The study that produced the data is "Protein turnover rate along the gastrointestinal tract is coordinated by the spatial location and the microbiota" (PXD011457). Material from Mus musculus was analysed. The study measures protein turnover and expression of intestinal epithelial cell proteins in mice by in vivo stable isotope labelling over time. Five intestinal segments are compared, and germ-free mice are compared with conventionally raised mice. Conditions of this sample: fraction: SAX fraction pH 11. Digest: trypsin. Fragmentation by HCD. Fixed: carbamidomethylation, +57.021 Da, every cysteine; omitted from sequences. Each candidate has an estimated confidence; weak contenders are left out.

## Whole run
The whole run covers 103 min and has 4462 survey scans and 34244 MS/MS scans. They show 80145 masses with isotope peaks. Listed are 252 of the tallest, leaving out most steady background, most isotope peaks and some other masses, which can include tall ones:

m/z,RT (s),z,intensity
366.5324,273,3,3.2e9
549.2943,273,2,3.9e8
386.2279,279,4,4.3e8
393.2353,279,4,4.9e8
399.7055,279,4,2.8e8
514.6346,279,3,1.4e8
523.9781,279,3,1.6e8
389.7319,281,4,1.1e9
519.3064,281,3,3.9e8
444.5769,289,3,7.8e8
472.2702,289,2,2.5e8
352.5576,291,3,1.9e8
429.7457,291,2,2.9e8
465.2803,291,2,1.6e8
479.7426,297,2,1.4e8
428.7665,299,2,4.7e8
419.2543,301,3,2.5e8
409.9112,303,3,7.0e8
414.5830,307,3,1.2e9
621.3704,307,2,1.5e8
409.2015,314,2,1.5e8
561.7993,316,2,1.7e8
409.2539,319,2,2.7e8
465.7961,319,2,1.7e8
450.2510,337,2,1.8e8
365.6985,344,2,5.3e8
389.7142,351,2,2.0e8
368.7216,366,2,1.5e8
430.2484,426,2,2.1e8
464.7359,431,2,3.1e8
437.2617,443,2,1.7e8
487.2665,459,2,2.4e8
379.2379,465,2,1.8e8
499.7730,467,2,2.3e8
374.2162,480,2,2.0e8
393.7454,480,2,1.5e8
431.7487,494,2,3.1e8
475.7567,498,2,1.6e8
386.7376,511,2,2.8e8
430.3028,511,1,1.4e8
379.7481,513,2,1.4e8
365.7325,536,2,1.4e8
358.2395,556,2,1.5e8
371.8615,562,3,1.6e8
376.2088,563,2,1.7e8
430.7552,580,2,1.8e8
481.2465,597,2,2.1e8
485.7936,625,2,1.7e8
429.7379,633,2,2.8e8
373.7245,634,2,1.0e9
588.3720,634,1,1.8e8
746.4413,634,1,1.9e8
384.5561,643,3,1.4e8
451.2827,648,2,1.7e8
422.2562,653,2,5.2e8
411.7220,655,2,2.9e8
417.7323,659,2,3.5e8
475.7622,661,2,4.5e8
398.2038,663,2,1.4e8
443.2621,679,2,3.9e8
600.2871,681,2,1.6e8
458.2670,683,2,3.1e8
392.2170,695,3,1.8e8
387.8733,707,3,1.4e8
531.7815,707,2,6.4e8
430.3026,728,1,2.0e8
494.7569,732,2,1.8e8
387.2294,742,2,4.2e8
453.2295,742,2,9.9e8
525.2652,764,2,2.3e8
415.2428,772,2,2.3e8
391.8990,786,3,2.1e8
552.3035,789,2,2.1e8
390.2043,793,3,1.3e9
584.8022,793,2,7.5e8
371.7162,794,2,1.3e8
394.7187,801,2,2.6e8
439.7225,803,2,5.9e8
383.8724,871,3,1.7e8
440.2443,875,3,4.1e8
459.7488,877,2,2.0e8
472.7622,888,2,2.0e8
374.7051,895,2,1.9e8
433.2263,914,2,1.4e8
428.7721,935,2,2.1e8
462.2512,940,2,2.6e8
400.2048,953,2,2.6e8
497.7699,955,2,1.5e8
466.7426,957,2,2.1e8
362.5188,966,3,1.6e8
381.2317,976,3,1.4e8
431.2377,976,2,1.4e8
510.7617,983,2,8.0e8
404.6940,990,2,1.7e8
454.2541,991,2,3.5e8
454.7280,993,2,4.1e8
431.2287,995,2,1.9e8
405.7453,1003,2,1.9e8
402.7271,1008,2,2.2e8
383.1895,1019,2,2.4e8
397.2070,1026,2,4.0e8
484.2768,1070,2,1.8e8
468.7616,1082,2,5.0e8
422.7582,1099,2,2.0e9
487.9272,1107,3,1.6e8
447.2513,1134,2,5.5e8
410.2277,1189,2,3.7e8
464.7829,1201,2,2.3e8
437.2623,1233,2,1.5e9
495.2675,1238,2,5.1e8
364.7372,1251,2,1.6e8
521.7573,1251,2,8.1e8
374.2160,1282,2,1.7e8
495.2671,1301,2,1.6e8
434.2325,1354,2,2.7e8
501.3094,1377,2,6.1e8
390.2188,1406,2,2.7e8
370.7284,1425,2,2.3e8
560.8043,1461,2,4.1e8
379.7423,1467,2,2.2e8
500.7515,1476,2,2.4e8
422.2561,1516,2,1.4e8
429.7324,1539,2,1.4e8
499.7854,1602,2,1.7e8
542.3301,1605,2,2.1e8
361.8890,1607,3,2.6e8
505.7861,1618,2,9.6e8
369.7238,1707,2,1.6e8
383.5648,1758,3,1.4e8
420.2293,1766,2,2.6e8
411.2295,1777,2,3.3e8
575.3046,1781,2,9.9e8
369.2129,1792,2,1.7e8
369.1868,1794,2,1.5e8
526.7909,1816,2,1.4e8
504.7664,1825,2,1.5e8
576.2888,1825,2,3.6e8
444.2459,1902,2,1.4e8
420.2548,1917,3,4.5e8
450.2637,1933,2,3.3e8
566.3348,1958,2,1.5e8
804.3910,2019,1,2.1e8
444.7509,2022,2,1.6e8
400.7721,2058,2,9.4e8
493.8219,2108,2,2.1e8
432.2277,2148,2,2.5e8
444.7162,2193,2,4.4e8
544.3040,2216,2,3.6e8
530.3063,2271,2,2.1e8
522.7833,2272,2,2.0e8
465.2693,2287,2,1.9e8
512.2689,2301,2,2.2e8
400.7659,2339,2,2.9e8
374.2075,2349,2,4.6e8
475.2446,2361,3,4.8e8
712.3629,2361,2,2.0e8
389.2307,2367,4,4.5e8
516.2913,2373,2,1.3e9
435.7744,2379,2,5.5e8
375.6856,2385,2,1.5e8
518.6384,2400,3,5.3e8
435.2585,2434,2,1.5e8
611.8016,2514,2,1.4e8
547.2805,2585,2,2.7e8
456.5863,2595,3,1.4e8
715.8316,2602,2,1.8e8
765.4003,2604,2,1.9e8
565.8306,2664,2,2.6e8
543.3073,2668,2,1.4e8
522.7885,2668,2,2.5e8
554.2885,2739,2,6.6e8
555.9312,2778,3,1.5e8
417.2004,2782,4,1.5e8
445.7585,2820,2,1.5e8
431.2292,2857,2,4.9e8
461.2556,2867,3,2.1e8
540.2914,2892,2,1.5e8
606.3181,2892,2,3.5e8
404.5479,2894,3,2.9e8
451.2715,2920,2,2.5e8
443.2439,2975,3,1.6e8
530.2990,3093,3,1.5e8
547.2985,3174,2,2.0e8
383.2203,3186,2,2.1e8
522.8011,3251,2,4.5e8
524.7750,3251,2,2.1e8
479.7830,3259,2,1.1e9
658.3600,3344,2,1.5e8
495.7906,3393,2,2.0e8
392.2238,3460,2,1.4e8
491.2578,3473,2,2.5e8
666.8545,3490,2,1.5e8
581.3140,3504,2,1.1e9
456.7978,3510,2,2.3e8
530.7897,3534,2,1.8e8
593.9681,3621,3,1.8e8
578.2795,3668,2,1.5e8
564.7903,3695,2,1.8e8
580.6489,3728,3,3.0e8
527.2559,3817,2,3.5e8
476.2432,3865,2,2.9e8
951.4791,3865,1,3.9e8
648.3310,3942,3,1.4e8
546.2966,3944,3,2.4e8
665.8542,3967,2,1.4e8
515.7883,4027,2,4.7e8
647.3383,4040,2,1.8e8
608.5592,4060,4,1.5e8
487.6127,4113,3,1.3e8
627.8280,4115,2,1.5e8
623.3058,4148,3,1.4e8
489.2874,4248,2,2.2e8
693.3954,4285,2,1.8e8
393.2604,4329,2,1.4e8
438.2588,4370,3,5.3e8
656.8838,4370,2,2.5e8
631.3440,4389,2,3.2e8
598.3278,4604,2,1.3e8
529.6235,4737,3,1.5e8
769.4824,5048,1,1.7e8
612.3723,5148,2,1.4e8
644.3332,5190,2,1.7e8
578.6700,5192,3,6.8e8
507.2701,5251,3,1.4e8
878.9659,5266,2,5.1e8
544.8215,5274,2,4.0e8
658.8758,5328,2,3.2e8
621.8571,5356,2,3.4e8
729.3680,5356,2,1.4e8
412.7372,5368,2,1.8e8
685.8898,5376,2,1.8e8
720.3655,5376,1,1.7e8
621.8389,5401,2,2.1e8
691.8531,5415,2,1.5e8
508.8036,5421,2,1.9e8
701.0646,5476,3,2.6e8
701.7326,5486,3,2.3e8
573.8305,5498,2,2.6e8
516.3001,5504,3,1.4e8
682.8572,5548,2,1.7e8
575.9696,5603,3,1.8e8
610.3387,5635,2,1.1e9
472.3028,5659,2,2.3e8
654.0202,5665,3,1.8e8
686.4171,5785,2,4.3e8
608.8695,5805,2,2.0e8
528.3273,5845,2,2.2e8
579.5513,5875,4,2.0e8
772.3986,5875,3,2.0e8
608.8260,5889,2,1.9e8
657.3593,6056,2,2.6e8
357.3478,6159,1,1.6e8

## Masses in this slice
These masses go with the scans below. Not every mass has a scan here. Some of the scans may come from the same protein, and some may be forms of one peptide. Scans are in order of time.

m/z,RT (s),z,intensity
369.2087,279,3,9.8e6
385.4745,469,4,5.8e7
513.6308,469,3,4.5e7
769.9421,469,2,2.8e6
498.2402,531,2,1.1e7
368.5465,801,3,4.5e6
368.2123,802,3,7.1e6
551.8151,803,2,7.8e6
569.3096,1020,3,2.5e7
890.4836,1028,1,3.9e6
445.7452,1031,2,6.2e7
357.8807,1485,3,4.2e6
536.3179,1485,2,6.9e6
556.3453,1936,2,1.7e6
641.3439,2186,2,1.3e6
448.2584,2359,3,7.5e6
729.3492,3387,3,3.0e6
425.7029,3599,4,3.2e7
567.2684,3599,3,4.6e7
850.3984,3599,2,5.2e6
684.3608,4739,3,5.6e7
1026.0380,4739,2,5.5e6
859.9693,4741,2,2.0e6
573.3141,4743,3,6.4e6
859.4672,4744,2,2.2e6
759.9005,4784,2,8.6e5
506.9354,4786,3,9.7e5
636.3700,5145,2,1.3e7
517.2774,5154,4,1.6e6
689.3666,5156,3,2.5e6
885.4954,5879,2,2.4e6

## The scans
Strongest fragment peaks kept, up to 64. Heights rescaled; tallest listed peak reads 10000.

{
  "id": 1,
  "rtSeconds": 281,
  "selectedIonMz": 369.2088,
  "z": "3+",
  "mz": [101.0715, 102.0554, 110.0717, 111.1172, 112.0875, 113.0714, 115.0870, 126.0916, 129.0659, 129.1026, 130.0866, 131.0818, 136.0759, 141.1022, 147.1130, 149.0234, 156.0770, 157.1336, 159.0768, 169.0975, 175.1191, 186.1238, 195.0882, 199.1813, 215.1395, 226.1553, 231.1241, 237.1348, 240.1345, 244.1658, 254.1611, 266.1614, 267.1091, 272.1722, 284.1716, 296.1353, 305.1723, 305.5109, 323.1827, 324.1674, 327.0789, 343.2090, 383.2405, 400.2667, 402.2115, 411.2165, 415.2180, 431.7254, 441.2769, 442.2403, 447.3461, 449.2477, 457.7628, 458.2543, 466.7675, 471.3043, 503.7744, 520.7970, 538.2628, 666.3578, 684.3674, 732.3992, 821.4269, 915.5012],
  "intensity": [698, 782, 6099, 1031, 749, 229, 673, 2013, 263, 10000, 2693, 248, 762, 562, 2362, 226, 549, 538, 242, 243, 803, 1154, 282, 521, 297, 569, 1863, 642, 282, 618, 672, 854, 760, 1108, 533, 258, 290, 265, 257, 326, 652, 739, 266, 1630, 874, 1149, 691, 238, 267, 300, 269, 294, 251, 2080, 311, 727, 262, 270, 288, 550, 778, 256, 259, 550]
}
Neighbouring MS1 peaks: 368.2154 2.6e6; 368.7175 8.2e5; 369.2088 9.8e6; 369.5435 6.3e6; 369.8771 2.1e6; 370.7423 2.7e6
Potential peptides: {"VGKHELTGHK": "99%"}
Assigned peaks: a2+ 129.10, Imm-H 110.07, y1-NH3+ 130.09, y1+ 147.11, internal GK 186.12, y7++ 411.22, y7-H2O++ 402.21, y2-H2O+ 266.16, Imm-E 102.06, y6+ 684.37, internal HE 267.11, y6-H2O+ 666.36, y2+ 284.17, y3-NH3+ 324.17, y4+ 442.24, internal LT 215.14, internal GH 195.09, y9++ 503.77, y7+ 821.43, internal TGH 296.14, y3-H2O+ 323.18, internal TG-CO 131.08, internal TG 159.08

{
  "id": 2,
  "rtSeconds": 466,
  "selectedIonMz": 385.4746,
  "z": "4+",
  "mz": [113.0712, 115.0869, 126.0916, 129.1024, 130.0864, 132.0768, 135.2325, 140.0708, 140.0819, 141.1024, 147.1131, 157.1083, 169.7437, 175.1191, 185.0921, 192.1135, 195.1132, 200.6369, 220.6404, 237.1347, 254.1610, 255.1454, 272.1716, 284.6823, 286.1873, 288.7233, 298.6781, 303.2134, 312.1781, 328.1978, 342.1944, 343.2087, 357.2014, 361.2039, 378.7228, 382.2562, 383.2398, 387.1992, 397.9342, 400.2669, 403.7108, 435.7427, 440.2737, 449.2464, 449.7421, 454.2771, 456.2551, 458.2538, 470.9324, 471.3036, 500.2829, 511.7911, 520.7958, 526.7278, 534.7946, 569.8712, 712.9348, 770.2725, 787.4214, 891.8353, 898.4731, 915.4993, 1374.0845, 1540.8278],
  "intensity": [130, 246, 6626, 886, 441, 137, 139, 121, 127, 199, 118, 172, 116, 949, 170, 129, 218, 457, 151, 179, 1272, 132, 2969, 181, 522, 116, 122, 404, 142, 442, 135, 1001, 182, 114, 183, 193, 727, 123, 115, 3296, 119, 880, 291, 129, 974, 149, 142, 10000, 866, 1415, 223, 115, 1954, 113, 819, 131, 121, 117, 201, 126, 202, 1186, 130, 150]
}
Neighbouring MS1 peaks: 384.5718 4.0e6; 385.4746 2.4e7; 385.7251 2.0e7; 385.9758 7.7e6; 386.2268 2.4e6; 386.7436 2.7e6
Potential peptides: {"RPTTLNLFPQVPR": "99%"}
Assigned peaks: y2+ 272.17, b9++ 520.80, b2+ 254.16, y1+ 175.12, b2-NH3+ 237.13, y1-H2O+ 157.11, b4+ 456.26, b6++ 342.19, y2-NH3+ 255.15, y5++ 298.68, b9-H2O++ 511.79

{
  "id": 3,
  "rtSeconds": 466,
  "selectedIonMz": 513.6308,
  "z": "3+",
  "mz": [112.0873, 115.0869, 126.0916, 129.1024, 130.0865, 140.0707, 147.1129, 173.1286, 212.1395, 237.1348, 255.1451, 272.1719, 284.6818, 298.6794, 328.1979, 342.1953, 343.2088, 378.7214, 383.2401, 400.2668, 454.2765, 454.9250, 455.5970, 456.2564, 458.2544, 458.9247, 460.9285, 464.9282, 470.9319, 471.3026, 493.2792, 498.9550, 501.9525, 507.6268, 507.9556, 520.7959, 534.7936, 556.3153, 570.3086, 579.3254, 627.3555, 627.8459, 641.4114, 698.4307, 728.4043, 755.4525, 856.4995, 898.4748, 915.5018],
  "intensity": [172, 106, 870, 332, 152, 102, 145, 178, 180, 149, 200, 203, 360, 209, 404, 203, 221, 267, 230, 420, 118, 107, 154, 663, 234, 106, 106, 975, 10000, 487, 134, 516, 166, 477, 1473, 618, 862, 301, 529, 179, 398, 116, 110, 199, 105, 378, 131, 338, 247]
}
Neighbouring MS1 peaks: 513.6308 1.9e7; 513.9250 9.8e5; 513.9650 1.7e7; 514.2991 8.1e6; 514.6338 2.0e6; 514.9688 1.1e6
The same neutral mass as scan 2, in a different charge state and at about the same time. Recurring here: scan 2's b4+, b6++, b9++, y2+ and y5++.
Potential peptides: {"RPTTLNLFPQVPR": "90%"}
Assigned peaks: precursor-NH3+++ 507.96, b4+ 456.26, b9++ 520.80, precursor-H2O+++ 507.63, y5++ 298.68, y2+ 272.17, b6++ 342.20, y2-NH3+ 255.15, y5-NH3+ 579.33, Imm-R-NH3 112.09, b2-NH3+ 237.13, y7+ 856.50

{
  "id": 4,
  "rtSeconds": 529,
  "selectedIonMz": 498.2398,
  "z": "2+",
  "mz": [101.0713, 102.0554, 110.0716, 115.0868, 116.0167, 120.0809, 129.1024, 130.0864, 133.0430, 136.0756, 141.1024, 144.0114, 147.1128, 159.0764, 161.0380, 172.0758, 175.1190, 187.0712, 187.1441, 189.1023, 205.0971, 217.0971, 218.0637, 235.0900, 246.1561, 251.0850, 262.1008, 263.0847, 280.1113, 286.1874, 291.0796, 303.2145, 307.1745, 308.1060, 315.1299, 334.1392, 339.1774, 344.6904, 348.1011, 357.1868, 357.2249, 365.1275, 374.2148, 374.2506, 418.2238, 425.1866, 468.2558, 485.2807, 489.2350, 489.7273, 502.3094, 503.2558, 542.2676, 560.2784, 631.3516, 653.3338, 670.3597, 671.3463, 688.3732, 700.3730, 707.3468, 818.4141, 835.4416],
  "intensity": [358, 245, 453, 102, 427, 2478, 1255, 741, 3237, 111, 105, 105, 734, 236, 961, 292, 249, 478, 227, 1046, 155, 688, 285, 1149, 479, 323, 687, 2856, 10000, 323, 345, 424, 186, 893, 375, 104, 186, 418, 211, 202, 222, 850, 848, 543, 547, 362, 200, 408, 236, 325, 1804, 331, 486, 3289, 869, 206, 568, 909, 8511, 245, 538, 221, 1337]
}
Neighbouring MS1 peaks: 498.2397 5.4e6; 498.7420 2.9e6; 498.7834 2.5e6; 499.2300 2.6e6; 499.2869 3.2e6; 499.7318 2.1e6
Potential peptides: {"CFGEQARK": "99%"}
Assigned peaks: a2+ 280.11, y6+ 688.37, a1+ 133.04, Imm-F 120.08, y4+ 502.31, y7+ 835.44, y1-H2O+ 129.10, y6-NH3+ 671.35, b2+ 308.11, y5+ 631.35, b3+ 365.13, y1-NH3+ 130.09, y1+ 147.11, y6-H2O+ 670.36, y7++ 418.22, y3+ 374.25, internal GE 187.07, y2+ 303.21, y6++ 344.69, y4-NH3+ 485.28, internal GEQ 315.13, b7++ 425.19, Imm-Q 101.07, precursor-NH3++ 489.73, y2-NH3+ 286.19, Imm-E 102.06, internal GE-CO 159.08, precursor-H2O++ 489.24, y3-NH3+ 357.22, y7-NH3+ 818.41, y5-H2O++ 307.17, internal FG 205.10, internal FGE 334.14

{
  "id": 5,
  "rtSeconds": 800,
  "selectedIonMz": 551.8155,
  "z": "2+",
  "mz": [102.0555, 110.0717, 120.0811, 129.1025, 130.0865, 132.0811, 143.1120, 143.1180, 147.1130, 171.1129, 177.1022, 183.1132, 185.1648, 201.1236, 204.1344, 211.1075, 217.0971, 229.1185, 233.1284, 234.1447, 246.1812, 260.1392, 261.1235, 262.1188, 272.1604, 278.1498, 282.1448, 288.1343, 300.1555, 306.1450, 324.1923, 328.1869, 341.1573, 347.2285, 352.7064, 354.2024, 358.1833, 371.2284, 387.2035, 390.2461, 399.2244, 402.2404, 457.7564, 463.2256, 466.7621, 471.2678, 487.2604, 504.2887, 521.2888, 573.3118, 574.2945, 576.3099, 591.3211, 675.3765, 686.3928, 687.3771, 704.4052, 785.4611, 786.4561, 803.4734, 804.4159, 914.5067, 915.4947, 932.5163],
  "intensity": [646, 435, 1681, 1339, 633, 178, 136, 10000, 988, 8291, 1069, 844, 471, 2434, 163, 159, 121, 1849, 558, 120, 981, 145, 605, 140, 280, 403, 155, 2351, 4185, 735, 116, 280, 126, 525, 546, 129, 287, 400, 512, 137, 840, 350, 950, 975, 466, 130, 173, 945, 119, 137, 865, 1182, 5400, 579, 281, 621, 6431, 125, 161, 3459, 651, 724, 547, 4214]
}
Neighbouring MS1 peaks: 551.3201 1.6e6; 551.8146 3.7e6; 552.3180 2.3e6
Potential peptides: {"AVEVISNRSK": "99%"}
Assigned peaks: a2+ 143.12, b2+ 171.11, y6+ 704.41, y5+ 591.32, y8+ 932.52, b3+ 300.16, y7+ 803.47, internal IS 201.12, internal VE 229.12, y1-H2O+ 129.10, y1+ 147.11, y8-H2O++ 457.76, y4+ 504.29, y5-NH3+ 574.29, internal IS-H2O 183.11, b4+ 399.22, y8-H2O+ 914.51, Imm-E 102.06, y1-NH3+ 130.09, y6-NH3+ 687.38, y8-NH3+ 915.49, y6++ 352.71, y8++ 466.76, a4+ 371.23, y7++ 402.24, internal SNR 358.18, y6-H2O+ 686.39, a3+ 272.16, internal VEV 328.19, y4-NH3+ 487.26, internal VE-H2O 211.11, b3-H2O+ 282.14, y5-H2O+ 573.31, y3+ 390.25, internal ISNR 471.27, y7-H2O+ 785.46, y2+ 234.14

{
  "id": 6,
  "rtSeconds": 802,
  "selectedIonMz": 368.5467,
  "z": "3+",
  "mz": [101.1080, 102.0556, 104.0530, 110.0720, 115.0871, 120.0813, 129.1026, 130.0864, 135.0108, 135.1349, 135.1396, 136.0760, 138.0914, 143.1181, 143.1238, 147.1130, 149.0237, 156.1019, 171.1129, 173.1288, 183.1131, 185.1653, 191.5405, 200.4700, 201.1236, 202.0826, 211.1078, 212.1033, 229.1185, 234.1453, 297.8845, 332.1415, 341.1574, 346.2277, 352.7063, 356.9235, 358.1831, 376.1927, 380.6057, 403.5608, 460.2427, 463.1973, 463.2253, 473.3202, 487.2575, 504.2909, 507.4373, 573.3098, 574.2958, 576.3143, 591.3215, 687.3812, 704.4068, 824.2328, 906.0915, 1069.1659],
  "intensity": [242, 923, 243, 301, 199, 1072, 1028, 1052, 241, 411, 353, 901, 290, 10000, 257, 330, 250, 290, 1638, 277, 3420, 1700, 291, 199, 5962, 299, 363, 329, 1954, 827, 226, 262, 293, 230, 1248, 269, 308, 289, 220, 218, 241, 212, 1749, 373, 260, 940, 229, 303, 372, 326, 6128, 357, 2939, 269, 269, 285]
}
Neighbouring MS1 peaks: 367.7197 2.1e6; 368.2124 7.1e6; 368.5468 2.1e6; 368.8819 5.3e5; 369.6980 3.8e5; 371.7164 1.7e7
Potential peptides: {"AVEVISNRSK isolated at M+1": "99%"}
Assigned peaks: a2+ 143.12, y5+ 591.32, internal IS 201.12, internal IS-H2O 183.11, y6+ 704.41, internal VE 229.12, b2+ 171.11, y6++ 352.71, y1-NH3+ 130.09, y1-H2O+ 129.10, y4+ 504.29, Imm-E 102.06, y2+ 234.15, y5-NH3+ 574.30, internal VE-H2O 211.11, y6-NH3+ 687.38, y1+ 147.11, internal SNR 358.18, y5-H2O+ 573.31, internal SN 202.08, internal IS-CO 173.13, Imm-K 101.11

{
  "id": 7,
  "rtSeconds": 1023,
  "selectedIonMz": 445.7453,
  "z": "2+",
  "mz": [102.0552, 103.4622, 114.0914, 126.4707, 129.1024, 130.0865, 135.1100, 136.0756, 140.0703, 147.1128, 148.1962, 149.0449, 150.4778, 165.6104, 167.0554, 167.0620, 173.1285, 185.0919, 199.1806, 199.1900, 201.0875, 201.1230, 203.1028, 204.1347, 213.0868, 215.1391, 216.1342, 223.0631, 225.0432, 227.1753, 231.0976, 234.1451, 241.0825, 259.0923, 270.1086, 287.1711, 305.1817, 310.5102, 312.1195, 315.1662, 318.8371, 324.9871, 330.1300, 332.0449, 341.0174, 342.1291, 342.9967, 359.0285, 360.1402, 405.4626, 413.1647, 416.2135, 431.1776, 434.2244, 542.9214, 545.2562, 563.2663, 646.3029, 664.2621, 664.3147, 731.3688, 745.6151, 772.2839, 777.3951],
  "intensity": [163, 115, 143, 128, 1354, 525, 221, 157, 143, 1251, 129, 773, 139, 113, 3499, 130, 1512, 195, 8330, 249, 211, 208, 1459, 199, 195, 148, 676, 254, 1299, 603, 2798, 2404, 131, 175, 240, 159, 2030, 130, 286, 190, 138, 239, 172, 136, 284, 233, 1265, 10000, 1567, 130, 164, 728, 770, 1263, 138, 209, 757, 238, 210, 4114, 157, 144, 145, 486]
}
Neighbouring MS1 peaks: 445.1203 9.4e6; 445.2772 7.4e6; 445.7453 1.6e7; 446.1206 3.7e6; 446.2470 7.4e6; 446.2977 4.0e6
Potential peptides: {"LITEEASK": "99%"}
Assigned peaks: a2+ 199.18, y6+ 664.31, internal TE 231.10, y2+ 234.15, y3+ 305.18, internal TEE 360.14, internal TE-CO 203.10, y1-H2O+ 129.10, y4+ 434.22, y1+ 147.11, internal TEEA 431.18, y5+ 563.27, y4-H2O+ 416.21, y2-H2O+ 216.13, b2+ 227.18, y1-NH3+ 130.09, y7+ 777.40, internal EEA-H2O 312.12, y6-H2O+ 646.30, internal TEE-H2O 342.13, internal EA 201.09, y5-H2O+ 545.26, internal TE-H2O 213.09, internal EE 259.09, internal EEA 330.13, Imm-E 102.06, y3-H2O+ 287.17, internal IT 215.14, internal EE-H2O 241.08

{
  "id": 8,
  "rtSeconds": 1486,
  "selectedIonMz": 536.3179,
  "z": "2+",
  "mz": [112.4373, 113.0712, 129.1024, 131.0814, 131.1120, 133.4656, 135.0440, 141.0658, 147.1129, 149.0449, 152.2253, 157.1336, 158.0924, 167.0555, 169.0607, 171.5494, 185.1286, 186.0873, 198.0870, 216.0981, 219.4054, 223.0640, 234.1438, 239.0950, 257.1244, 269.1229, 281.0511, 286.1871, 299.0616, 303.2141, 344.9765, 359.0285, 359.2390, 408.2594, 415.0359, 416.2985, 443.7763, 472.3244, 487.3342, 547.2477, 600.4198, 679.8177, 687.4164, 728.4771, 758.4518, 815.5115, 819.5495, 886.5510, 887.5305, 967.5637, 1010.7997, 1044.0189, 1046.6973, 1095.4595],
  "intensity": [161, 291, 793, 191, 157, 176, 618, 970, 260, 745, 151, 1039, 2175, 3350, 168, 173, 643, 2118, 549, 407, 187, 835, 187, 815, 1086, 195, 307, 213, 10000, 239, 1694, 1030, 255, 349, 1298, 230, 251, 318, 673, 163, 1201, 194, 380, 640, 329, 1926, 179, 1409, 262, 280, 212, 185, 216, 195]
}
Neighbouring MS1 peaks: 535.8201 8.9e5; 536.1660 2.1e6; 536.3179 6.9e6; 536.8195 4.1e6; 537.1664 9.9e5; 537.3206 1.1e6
Potential peptides: {"NAASQLAIRK": "99%"}
Assigned peaks: a2+ 158.09, b2+ 186.09, y7+ 815.51, y8+ 886.55, y5+ 600.42, b3+ 257.12, y1-H2O+ 129.10, y4+ 487.33, y6+ 728.48, y7++ 408.26, y1+ 147.11, y8++ 443.78, y2+ 303.21, y3+ 416.30, y2-NH3+ 286.19, b2-NH3+ 169.06

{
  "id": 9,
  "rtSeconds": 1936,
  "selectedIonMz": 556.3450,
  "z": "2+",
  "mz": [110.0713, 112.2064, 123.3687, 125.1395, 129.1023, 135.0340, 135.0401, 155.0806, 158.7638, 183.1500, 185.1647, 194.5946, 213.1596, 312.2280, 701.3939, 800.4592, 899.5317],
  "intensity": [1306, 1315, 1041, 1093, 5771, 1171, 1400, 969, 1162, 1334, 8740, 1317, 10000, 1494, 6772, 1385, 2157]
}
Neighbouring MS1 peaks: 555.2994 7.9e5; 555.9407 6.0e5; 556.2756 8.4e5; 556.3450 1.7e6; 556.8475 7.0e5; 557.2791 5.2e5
Potential peptides: {"VIVVPTAREK": "90%"}
Assigned peaks: b2+ 213.16, a2+ 185.16, y6+ 701.39, y1-H2O+ 129.10, y8+ 899.53, b3+ 312.23, y7+ 800.46

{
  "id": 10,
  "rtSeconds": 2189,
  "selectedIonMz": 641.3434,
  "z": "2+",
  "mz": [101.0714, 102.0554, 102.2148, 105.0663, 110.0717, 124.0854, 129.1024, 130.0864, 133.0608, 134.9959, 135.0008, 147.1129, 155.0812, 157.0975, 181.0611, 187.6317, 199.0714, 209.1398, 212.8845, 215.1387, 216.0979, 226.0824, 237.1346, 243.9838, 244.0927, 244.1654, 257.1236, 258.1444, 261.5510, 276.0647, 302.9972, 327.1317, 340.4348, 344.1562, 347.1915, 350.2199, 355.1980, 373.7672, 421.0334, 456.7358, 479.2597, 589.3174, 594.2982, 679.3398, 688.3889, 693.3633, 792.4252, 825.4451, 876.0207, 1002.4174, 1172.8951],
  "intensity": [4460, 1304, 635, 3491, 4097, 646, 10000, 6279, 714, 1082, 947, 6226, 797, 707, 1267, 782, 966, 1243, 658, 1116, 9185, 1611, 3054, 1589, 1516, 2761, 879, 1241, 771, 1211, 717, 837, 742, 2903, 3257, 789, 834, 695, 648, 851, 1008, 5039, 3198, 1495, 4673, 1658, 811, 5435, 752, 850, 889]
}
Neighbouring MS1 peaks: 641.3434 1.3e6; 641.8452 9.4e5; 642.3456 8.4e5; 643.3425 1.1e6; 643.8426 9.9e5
Potential peptides: {"SQQLHVLEAEK": "99%"}
Assigned peaks: y1-H2O+ 129.10, b2+ 216.10, y1-NH3+ 130.09, y1+ 147.11, y7+ 825.45, y5+ 589.32, y6+ 688.39, Imm-Q 101.07, Imm-H 110.07, y3+ 347.19, b5+ 594.30, internal HV 237.13, b3+ 344.16, b6+ 693.36, Imm-E 102.06, internal HV-CO 209.14, y2-H2O+ 258.14, internal HVLE 479.26, b2-NH3+ 199.07, internal QQ 257.12, b3-NH3+ 327.13, internal LHV 350.22

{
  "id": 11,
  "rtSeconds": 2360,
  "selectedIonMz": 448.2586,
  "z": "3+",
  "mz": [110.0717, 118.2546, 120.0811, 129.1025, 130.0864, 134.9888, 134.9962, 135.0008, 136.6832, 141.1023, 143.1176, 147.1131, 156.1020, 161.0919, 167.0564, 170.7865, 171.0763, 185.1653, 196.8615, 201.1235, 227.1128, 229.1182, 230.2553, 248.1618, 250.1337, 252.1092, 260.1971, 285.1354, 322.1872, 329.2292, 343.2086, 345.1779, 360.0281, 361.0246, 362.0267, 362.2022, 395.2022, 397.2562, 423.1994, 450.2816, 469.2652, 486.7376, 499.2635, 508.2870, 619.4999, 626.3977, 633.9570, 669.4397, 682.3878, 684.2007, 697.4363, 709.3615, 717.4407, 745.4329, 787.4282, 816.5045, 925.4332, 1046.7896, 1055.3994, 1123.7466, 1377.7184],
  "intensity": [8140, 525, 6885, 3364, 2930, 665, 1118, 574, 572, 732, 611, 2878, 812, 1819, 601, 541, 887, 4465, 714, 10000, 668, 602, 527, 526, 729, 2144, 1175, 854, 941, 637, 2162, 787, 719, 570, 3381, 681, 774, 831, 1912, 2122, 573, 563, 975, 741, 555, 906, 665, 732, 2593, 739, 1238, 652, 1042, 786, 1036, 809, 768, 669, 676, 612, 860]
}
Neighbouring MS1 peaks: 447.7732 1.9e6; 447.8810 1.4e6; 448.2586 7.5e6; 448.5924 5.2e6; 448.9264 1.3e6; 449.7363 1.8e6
Potential peptides: {"VSRLLGAFHNTK": "99%"}
Assigned peaks: Imm-H 110.07, Imm-F 120.08, y1-H2O+ 129.10, y1-NH3+ 130.09, y1+ 147.11, b3+ 343.21, b7+ 697.44, y4+ 499.26, b6+ 626.40, y3-NH3+ 345.18, a7+ 669.44, y4++ 250.13, y3+ 362.20, y2+ 248.16

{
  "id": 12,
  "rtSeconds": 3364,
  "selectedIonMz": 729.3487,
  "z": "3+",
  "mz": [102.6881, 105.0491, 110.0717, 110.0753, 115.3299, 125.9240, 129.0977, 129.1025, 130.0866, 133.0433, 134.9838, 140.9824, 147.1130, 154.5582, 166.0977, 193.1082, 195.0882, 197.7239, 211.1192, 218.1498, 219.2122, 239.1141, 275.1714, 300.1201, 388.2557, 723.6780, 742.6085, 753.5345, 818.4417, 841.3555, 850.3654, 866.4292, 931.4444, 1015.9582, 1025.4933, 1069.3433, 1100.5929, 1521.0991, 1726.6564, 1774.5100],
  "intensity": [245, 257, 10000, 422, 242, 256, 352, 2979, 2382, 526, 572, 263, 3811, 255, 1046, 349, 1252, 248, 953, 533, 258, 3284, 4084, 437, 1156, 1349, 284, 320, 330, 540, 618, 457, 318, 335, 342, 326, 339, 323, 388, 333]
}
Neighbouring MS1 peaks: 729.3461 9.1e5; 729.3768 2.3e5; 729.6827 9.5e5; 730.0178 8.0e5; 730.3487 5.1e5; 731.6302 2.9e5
Potential peptides: {"HTSETADALCPRCAEVIGAK": "90%"}
Assigned peaks: Imm-H 110.07, y3+ 275.17, y1+ 147.11, b2+ 239.11, y1-H2O+ 129.10, y1-NH3+ 130.09, precursor-NH3+++ 723.68, y4+ 388.26, a2+ 211.12, b15++ 850.37, b15-H2O++ 841.36, y2+ 218.15, Imm-C(cam) 133.04, y16++ 866.43, y10+ 1100.59

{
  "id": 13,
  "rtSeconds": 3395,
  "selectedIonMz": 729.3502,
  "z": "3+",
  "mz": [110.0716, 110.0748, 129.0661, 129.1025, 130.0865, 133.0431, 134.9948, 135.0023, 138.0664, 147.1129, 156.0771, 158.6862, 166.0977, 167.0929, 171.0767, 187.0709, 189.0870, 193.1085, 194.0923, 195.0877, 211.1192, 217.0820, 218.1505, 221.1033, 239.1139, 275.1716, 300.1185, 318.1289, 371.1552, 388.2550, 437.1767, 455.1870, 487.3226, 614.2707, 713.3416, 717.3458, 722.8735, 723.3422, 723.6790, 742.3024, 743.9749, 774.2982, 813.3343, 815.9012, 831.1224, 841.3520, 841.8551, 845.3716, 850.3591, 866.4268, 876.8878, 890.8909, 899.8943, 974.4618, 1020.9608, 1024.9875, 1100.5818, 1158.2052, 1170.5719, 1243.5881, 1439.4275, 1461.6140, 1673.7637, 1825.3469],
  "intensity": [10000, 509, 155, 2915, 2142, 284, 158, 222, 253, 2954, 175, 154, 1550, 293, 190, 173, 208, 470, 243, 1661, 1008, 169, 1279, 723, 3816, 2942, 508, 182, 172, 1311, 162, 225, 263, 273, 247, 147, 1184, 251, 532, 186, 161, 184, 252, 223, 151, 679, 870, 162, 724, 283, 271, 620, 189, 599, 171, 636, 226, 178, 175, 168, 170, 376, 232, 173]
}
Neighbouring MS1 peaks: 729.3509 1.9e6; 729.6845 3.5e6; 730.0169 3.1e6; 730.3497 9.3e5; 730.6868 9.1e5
Same precursor as scan 12. Shared peaks include scan 12's b2+, b15++, y1+, y2+, y3+, y4+, y10+ and y16++.
Potential peptides: {"HTSETADALCPRCAEVIGAK": "99%"}
Assigned peaks: Imm-H 110.07, b2+ 239.11, y1+ 147.11, y3+ 275.17, y1-H2O+ 129.10, y1-NH3+ 130.09, y4+ 388.26, y2+ 218.15, y13++ 722.87, a2+ 211.12, b15-NH3++ 841.86, b15++ 850.36, b2-H2O+ 221.10, b15-H2O++ 841.35, y19++ 1024.99, b16-H2O++ 890.89, y18++ 974.46, precursor-NH3+++ 723.68, internal TSE-H2O 300.12, Imm-C(cam) 133.04, y16++ 866.43, internal PRCAE 614.27, y5+ 487.32, b8+ 813.33, precursor-H2O+++ 723.34, internal PRCAEV 713.34, y10+ 1100.58, b4+ 455.19, y15++ 815.90, internal TS 189.09, internal TS-H2O 171.08, b16++ 899.89, b7+ 742.30, internal TSE 318.13, internal AD 187.07, internal SE 217.08, y11-NH3+ 1243.59, b4-H2O+ 437.18, internal GA 129.07

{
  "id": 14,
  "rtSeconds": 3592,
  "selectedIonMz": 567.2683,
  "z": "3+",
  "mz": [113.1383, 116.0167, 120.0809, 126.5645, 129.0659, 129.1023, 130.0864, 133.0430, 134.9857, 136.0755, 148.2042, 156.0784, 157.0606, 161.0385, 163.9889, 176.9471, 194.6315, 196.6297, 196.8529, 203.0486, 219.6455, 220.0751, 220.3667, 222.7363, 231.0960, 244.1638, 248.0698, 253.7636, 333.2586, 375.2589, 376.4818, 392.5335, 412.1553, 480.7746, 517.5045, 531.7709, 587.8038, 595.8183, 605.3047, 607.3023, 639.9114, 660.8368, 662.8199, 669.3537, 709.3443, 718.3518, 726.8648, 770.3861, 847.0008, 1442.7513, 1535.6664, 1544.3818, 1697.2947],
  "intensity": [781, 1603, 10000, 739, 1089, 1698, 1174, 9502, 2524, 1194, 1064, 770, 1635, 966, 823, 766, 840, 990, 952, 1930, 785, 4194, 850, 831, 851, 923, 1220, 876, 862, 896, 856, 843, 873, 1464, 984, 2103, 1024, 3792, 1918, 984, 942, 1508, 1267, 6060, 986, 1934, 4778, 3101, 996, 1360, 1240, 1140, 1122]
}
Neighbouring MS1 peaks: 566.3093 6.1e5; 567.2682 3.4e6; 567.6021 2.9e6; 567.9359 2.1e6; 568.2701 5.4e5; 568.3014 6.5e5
Potential peptides: {"CSDFTEEICRRVK": "90%"}
Assigned peaks: Imm-F 120.08, a1+ 133.04, y10++ 669.35, y11++ 726.86, a2+ 220.08, y9++ 595.82, y12++ 770.39, y11-NH3++ 718.35, y1-H2O+ 129.10, y10-NH3++ 660.84, y7++ 480.77, b12-H2O+ 1535.67, b2+ 248.07, y1-NH3+ 130.09, internal TE 231.10

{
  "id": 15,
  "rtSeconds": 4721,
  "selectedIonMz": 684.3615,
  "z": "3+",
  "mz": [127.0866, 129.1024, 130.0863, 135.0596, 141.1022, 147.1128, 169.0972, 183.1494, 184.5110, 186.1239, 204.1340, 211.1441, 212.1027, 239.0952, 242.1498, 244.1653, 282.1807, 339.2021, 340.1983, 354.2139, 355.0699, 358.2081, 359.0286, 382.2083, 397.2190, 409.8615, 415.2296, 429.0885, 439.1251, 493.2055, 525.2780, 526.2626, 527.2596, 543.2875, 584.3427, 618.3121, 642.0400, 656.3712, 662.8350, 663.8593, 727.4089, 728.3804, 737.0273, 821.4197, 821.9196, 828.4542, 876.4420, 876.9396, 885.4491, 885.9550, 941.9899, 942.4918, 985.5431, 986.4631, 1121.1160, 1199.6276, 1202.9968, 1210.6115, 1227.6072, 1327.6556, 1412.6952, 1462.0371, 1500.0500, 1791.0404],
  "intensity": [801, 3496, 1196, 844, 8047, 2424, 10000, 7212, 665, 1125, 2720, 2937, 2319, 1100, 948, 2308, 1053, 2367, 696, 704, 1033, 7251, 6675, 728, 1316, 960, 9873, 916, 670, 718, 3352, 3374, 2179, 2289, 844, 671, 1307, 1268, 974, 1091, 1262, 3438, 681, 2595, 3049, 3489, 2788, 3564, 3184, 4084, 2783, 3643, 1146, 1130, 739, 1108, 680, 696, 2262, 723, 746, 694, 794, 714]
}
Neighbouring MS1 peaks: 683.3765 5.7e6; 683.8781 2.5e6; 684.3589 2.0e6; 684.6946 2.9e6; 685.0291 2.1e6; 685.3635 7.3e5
Potential peptides: {"APIQWEERNVTAIQGPGGK": "99%"}
Assigned peaks: b2+ 169.10, y5+ 415.23, a2+ 141.10, y4+ 358.21, internal PI-CO 183.15, y16++ isotope 885.96, y17++ isotope 942.49, y16-NH3++ 876.94, y1-H2O+ 129.10, y9+ 828.45, y14++ 728.38, y6-NH3+ 526.26, internal PIQW 525.28, y16++ 885.45, y15++ isotope 821.92, internal PI 211.14, y16-H2O++ 876.44, y17++ 941.99, y2+ 204.13, y15++ 821.42, y1+ 147.11, internal PIQ 339.20, internal GPG 212.10, y6+ 543.29, y7+ 656.37, y8+ 727.41, y1-NH3+ 130.09, y2-H2O+ 186.12, y13++ 663.86, b3+ 282.18, b11++ 662.84, internal IQ 242.15, y4-H2O+ 340.20

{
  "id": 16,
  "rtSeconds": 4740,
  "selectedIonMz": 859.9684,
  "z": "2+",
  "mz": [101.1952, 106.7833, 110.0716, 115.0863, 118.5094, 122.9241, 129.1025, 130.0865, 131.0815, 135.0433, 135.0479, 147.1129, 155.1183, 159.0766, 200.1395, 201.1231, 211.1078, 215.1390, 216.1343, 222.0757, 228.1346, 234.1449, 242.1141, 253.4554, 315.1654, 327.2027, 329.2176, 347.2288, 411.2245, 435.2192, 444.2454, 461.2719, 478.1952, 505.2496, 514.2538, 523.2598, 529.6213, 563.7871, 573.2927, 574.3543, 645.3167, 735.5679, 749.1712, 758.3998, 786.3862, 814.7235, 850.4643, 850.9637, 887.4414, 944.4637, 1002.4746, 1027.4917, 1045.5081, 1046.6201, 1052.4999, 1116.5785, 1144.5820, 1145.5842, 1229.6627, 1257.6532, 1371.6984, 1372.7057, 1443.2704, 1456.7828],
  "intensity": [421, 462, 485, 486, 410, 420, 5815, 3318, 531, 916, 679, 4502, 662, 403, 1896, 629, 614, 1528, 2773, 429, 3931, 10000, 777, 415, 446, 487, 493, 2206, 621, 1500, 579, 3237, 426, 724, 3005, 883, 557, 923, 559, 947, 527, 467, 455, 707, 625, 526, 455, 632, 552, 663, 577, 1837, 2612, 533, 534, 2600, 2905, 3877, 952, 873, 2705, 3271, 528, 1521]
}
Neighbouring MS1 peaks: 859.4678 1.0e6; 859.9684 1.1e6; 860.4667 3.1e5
Potential peptides: {"EINRCITGTVLNISK isolated at M+1": "99%"}
Assigned peaks: y2+ 234.14, y1-H2O+ 129.10, y1+ 147.11, internal IN 228.13, b10+ isotope 1145.58, y1-NH3+ 130.09, b12+ isotope 1372.71, y4+ 461.27, b9-H2O++ 514.25, b10+ 1144.58, y2-H2O+ 216.13, b12+ 1371.70, b9+ 1045.51, a10+ 1116.58, y3+ 347.23, internal IN-CO 200.14, b9-H2O+ 1027.49, a2+ 215.14, b7-H2O++ 435.22, a11+ 1229.66, y5+ 574.35, b10-H2O++ 563.79, b9++ 523.26, b11+ 1257.65, a6+ 758.40, b8+ 944.46, precursor-NH3++ 850.96, internal TV 201.12, b6+ 786.39, y4-NH3+ 444.25, b7+ 887.44, internal TG-CO 131.08, y3-H2O+ 329.22, internal VLN 327.20, precursor-H2O++ 850.46, internal NIS 315.17, internal TG 159.08

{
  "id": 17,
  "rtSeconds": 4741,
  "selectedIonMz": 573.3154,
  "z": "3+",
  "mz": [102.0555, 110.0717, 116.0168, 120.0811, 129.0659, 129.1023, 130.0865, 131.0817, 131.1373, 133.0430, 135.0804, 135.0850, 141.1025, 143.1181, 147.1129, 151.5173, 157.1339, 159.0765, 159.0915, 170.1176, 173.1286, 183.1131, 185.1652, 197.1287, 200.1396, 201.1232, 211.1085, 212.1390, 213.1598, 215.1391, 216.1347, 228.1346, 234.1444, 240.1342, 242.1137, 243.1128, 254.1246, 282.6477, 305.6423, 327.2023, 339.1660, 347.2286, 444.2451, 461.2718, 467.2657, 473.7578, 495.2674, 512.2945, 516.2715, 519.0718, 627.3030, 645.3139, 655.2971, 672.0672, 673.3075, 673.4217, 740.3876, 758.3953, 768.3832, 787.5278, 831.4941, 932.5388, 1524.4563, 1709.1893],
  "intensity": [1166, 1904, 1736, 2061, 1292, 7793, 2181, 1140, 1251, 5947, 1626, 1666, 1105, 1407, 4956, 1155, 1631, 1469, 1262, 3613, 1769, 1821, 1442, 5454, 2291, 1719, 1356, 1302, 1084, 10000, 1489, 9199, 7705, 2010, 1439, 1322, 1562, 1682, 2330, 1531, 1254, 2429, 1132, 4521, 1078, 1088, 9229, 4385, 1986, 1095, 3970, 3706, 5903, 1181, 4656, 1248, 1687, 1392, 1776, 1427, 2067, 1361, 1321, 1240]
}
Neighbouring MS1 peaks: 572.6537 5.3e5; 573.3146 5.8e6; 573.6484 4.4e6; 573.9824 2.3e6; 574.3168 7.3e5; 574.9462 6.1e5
Potential peptides: {"EINRCITGTVLNISK": "99%"}
Assigned peaks: a2+ 215.14, b4-H2O+ 495.27, y1-H2O+ 129.10, y2+ 234.14, Imm-C(cam) 133.04, b5-H2O+ 655.30, y1+ 147.11, b5+ 673.31, y4+ 461.27, a5+ 645.31, y3+ 347.23, y1-NH3+ 130.09, y8+ 831.49, b6-H2O+ 768.38, internal VLN 327.20, y2-H2O+ 216.13, y9+ 932.54, b3-H2O+ 339.17, y6+ 673.42, a1+ 102.06, y4-NH3+ 444.25

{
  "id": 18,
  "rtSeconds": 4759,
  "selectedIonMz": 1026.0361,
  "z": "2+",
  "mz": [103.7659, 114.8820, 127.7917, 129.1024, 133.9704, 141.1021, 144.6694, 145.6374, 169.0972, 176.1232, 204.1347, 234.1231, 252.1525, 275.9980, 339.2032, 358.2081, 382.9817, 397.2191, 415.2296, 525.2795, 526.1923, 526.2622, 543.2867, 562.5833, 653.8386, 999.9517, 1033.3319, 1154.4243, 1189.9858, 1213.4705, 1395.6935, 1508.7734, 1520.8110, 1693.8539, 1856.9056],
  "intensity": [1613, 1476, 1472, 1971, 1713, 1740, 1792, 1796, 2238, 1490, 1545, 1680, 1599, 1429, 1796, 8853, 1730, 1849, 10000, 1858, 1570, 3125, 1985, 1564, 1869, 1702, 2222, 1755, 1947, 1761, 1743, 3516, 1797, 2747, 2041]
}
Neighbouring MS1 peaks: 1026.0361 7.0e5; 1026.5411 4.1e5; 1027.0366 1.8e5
The same neutral mass as scan 15, in a different charge state. The peaks in common include scan 15's b2+, y2+, y4+, y5+ and y6+.
Potential peptides: {"APIQWEERNVTAIQGPGGK": "90%"}
Assigned peaks: y5+ 415.23, y4+ 358.21, b13+ 1508.77, y6-NH3+ 526.26, b15+ 1693.85, b2+ 169.10, y6+ 543.29, y1-H2O+ 129.10, b11-H2O++ 653.84, internal PIQW 525.28, internal PIQ 339.20, b12+ 1395.69, a2+ 141.10, y2+ 204.13

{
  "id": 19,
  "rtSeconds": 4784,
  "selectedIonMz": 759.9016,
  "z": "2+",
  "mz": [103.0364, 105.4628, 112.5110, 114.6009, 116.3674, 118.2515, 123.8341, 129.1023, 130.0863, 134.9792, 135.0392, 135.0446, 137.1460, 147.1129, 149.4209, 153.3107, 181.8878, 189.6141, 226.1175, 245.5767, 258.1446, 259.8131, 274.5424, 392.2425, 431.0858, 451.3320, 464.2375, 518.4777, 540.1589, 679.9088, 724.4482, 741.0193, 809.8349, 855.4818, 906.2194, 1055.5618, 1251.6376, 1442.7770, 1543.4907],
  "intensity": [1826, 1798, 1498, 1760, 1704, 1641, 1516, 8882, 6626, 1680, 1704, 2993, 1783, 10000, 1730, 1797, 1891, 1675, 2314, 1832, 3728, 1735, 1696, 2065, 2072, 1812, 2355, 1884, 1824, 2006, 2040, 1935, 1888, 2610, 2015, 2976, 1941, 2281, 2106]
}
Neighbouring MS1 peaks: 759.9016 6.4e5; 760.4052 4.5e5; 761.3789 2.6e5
Potential peptides: {"AALGRALAMAESTEK": "90%"}
Assigned peaks: y1+ 147.11, y1-H2O+ 129.10, y1-NH3+ 130.09, y2-H2O+ 258.14, b11+ 1055.56, b9+ 855.48, y4+ 464.24, b8+ 724.45

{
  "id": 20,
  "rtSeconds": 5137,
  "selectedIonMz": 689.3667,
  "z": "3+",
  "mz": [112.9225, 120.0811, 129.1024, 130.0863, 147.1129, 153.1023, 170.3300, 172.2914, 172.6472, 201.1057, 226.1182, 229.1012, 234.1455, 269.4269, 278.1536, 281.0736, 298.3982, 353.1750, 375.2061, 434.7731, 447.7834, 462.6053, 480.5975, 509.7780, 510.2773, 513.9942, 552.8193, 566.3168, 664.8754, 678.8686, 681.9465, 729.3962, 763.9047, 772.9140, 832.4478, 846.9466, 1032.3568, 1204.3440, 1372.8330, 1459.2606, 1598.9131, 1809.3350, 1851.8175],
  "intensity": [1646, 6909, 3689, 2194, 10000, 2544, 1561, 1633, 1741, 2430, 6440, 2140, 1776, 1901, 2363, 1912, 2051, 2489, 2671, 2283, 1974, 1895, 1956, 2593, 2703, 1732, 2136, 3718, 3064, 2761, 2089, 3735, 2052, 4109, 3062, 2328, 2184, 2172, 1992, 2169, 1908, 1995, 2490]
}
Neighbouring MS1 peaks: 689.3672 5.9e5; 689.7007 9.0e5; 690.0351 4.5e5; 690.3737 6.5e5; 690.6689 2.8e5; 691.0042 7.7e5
Potential peptides: {"GGRYRDTVLLPQTSFPMK": "99%"}
Assigned peaks: y1+ 147.11, Imm-F 120.08, b14++ 772.91, b13++ 729.40, b10++ 566.32, y1-H2O+ 129.10, b12++ 678.87, b9++ isotope 510.28, y3+ 375.21, b9++ 509.78, b6++ 353.18, y2+ 278.15, y1-NH3+ 130.09, b14-H2O++ 763.90

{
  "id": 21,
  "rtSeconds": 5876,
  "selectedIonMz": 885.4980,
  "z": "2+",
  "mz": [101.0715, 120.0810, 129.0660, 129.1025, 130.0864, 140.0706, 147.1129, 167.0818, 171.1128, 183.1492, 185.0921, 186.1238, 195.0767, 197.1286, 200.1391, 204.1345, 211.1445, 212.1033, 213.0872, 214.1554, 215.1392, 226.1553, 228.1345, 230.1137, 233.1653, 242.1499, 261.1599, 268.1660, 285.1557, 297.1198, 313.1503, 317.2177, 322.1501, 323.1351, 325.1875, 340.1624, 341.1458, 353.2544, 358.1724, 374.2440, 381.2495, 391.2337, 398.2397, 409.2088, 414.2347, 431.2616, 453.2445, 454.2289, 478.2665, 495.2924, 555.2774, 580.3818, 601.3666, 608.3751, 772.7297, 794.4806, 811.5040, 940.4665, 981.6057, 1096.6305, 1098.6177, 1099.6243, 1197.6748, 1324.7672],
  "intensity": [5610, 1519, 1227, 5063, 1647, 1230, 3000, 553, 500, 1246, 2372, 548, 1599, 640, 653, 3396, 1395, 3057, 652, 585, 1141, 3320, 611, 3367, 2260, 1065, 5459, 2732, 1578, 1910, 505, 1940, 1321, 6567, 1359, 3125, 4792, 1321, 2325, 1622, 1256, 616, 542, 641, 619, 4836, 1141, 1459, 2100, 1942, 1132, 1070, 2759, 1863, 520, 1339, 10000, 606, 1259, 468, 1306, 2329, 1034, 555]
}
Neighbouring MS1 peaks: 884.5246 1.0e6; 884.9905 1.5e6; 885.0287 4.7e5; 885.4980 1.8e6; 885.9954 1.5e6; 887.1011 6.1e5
Potential peptides: unidentified

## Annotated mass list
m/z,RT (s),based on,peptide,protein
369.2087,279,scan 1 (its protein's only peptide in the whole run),VGKHELTGHK,Prkaa1 (rests on one peptide)
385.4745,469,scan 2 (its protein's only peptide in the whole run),RPTTLNLFPQVPR,Mapk8ip1 (rests on one peptide)
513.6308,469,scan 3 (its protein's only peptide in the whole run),RPTTLNLFPQVPR,Mapk8ip1 (rests on one peptide)
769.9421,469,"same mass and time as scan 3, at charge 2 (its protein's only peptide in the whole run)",RPTTLNLFPQVPR,Mapk8ip1 (rests on one peptide)
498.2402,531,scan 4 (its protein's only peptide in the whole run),CFGEQARK,Aimp2 (rests on one peptide)
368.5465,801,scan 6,AVEVISNRSK isolated at M+1,Rsl1d1
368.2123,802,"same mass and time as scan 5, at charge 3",AVEVISNRSK,Rsl1d1
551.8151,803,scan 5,AVEVISNRSK,Rsl1d1
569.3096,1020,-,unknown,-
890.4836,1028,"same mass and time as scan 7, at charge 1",LITEEASK,Idh3a
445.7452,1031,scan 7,LITEEASK,Idh3a
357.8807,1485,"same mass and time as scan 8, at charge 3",NAASQLAIRK,Mrpl45
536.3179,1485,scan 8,NAASQLAIRK,Mrpl45
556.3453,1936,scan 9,VIVVPTAREK,Iars2
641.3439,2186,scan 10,SQQLHVLEAEK,Pde4dip
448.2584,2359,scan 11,VSRLLGAFHNTK,Idh3a
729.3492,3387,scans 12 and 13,HTSETADALCPRCAEVIGAK,Iars2
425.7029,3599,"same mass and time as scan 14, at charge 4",CSDFTEEICRRVK,Idh3a
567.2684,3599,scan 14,CSDFTEEICRRVK,Idh3a
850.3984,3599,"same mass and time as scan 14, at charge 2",CSDFTEEICRRVK,Idh3a
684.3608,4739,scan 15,APIQWEERNVTAIQGPGGK,Idh3a
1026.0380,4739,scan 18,APIQWEERNVTAIQGPGGK,Idh3a
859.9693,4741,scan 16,EINRCITGTVLNISK isolated at M+1,Rsl1d1
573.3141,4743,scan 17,EINRCITGTVLNISK,Rsl1d1
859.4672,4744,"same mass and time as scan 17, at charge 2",EINRCITGTVLNISK,Rsl1d1
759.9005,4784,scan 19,AALGRALAMAESTEK,Huwe1
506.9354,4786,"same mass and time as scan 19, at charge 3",AALGRALAMAESTEK,Huwe1
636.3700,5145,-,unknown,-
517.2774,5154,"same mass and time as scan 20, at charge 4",GGRYRDTVLLPQTSFPMK,Iars2
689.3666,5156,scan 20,GGRYRDTVLLPQTSFPMK,Iars2
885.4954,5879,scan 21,unknown,-

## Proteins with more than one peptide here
- Scans 5, 6, 16 and 17: 2 peptides of Ribosomal L1 domain-containing protein 1 (Rsl1d1, Q8BVY0). These scans cover residues 39-48 and 192-206 of its 452 residues.
- Scans 7, 11, 14, 15 and 18: 4 peptides of Isocitrate dehydrogenase [NAD] subunit alpha, mitochondrial (Idh3a, Q9D6R2). These scans cover residues 10-21, 59-77, 170-177 and 351-363 of its 366 residues.
- Scans 9, 12, 13 and 20: 3 peptides of Isoleucine--tRNA ligase, mitochondrial (Iars2, Q8BIJ6). These scans cover residues 57-74, 977-986 and 993-1012 of its 1012 residues.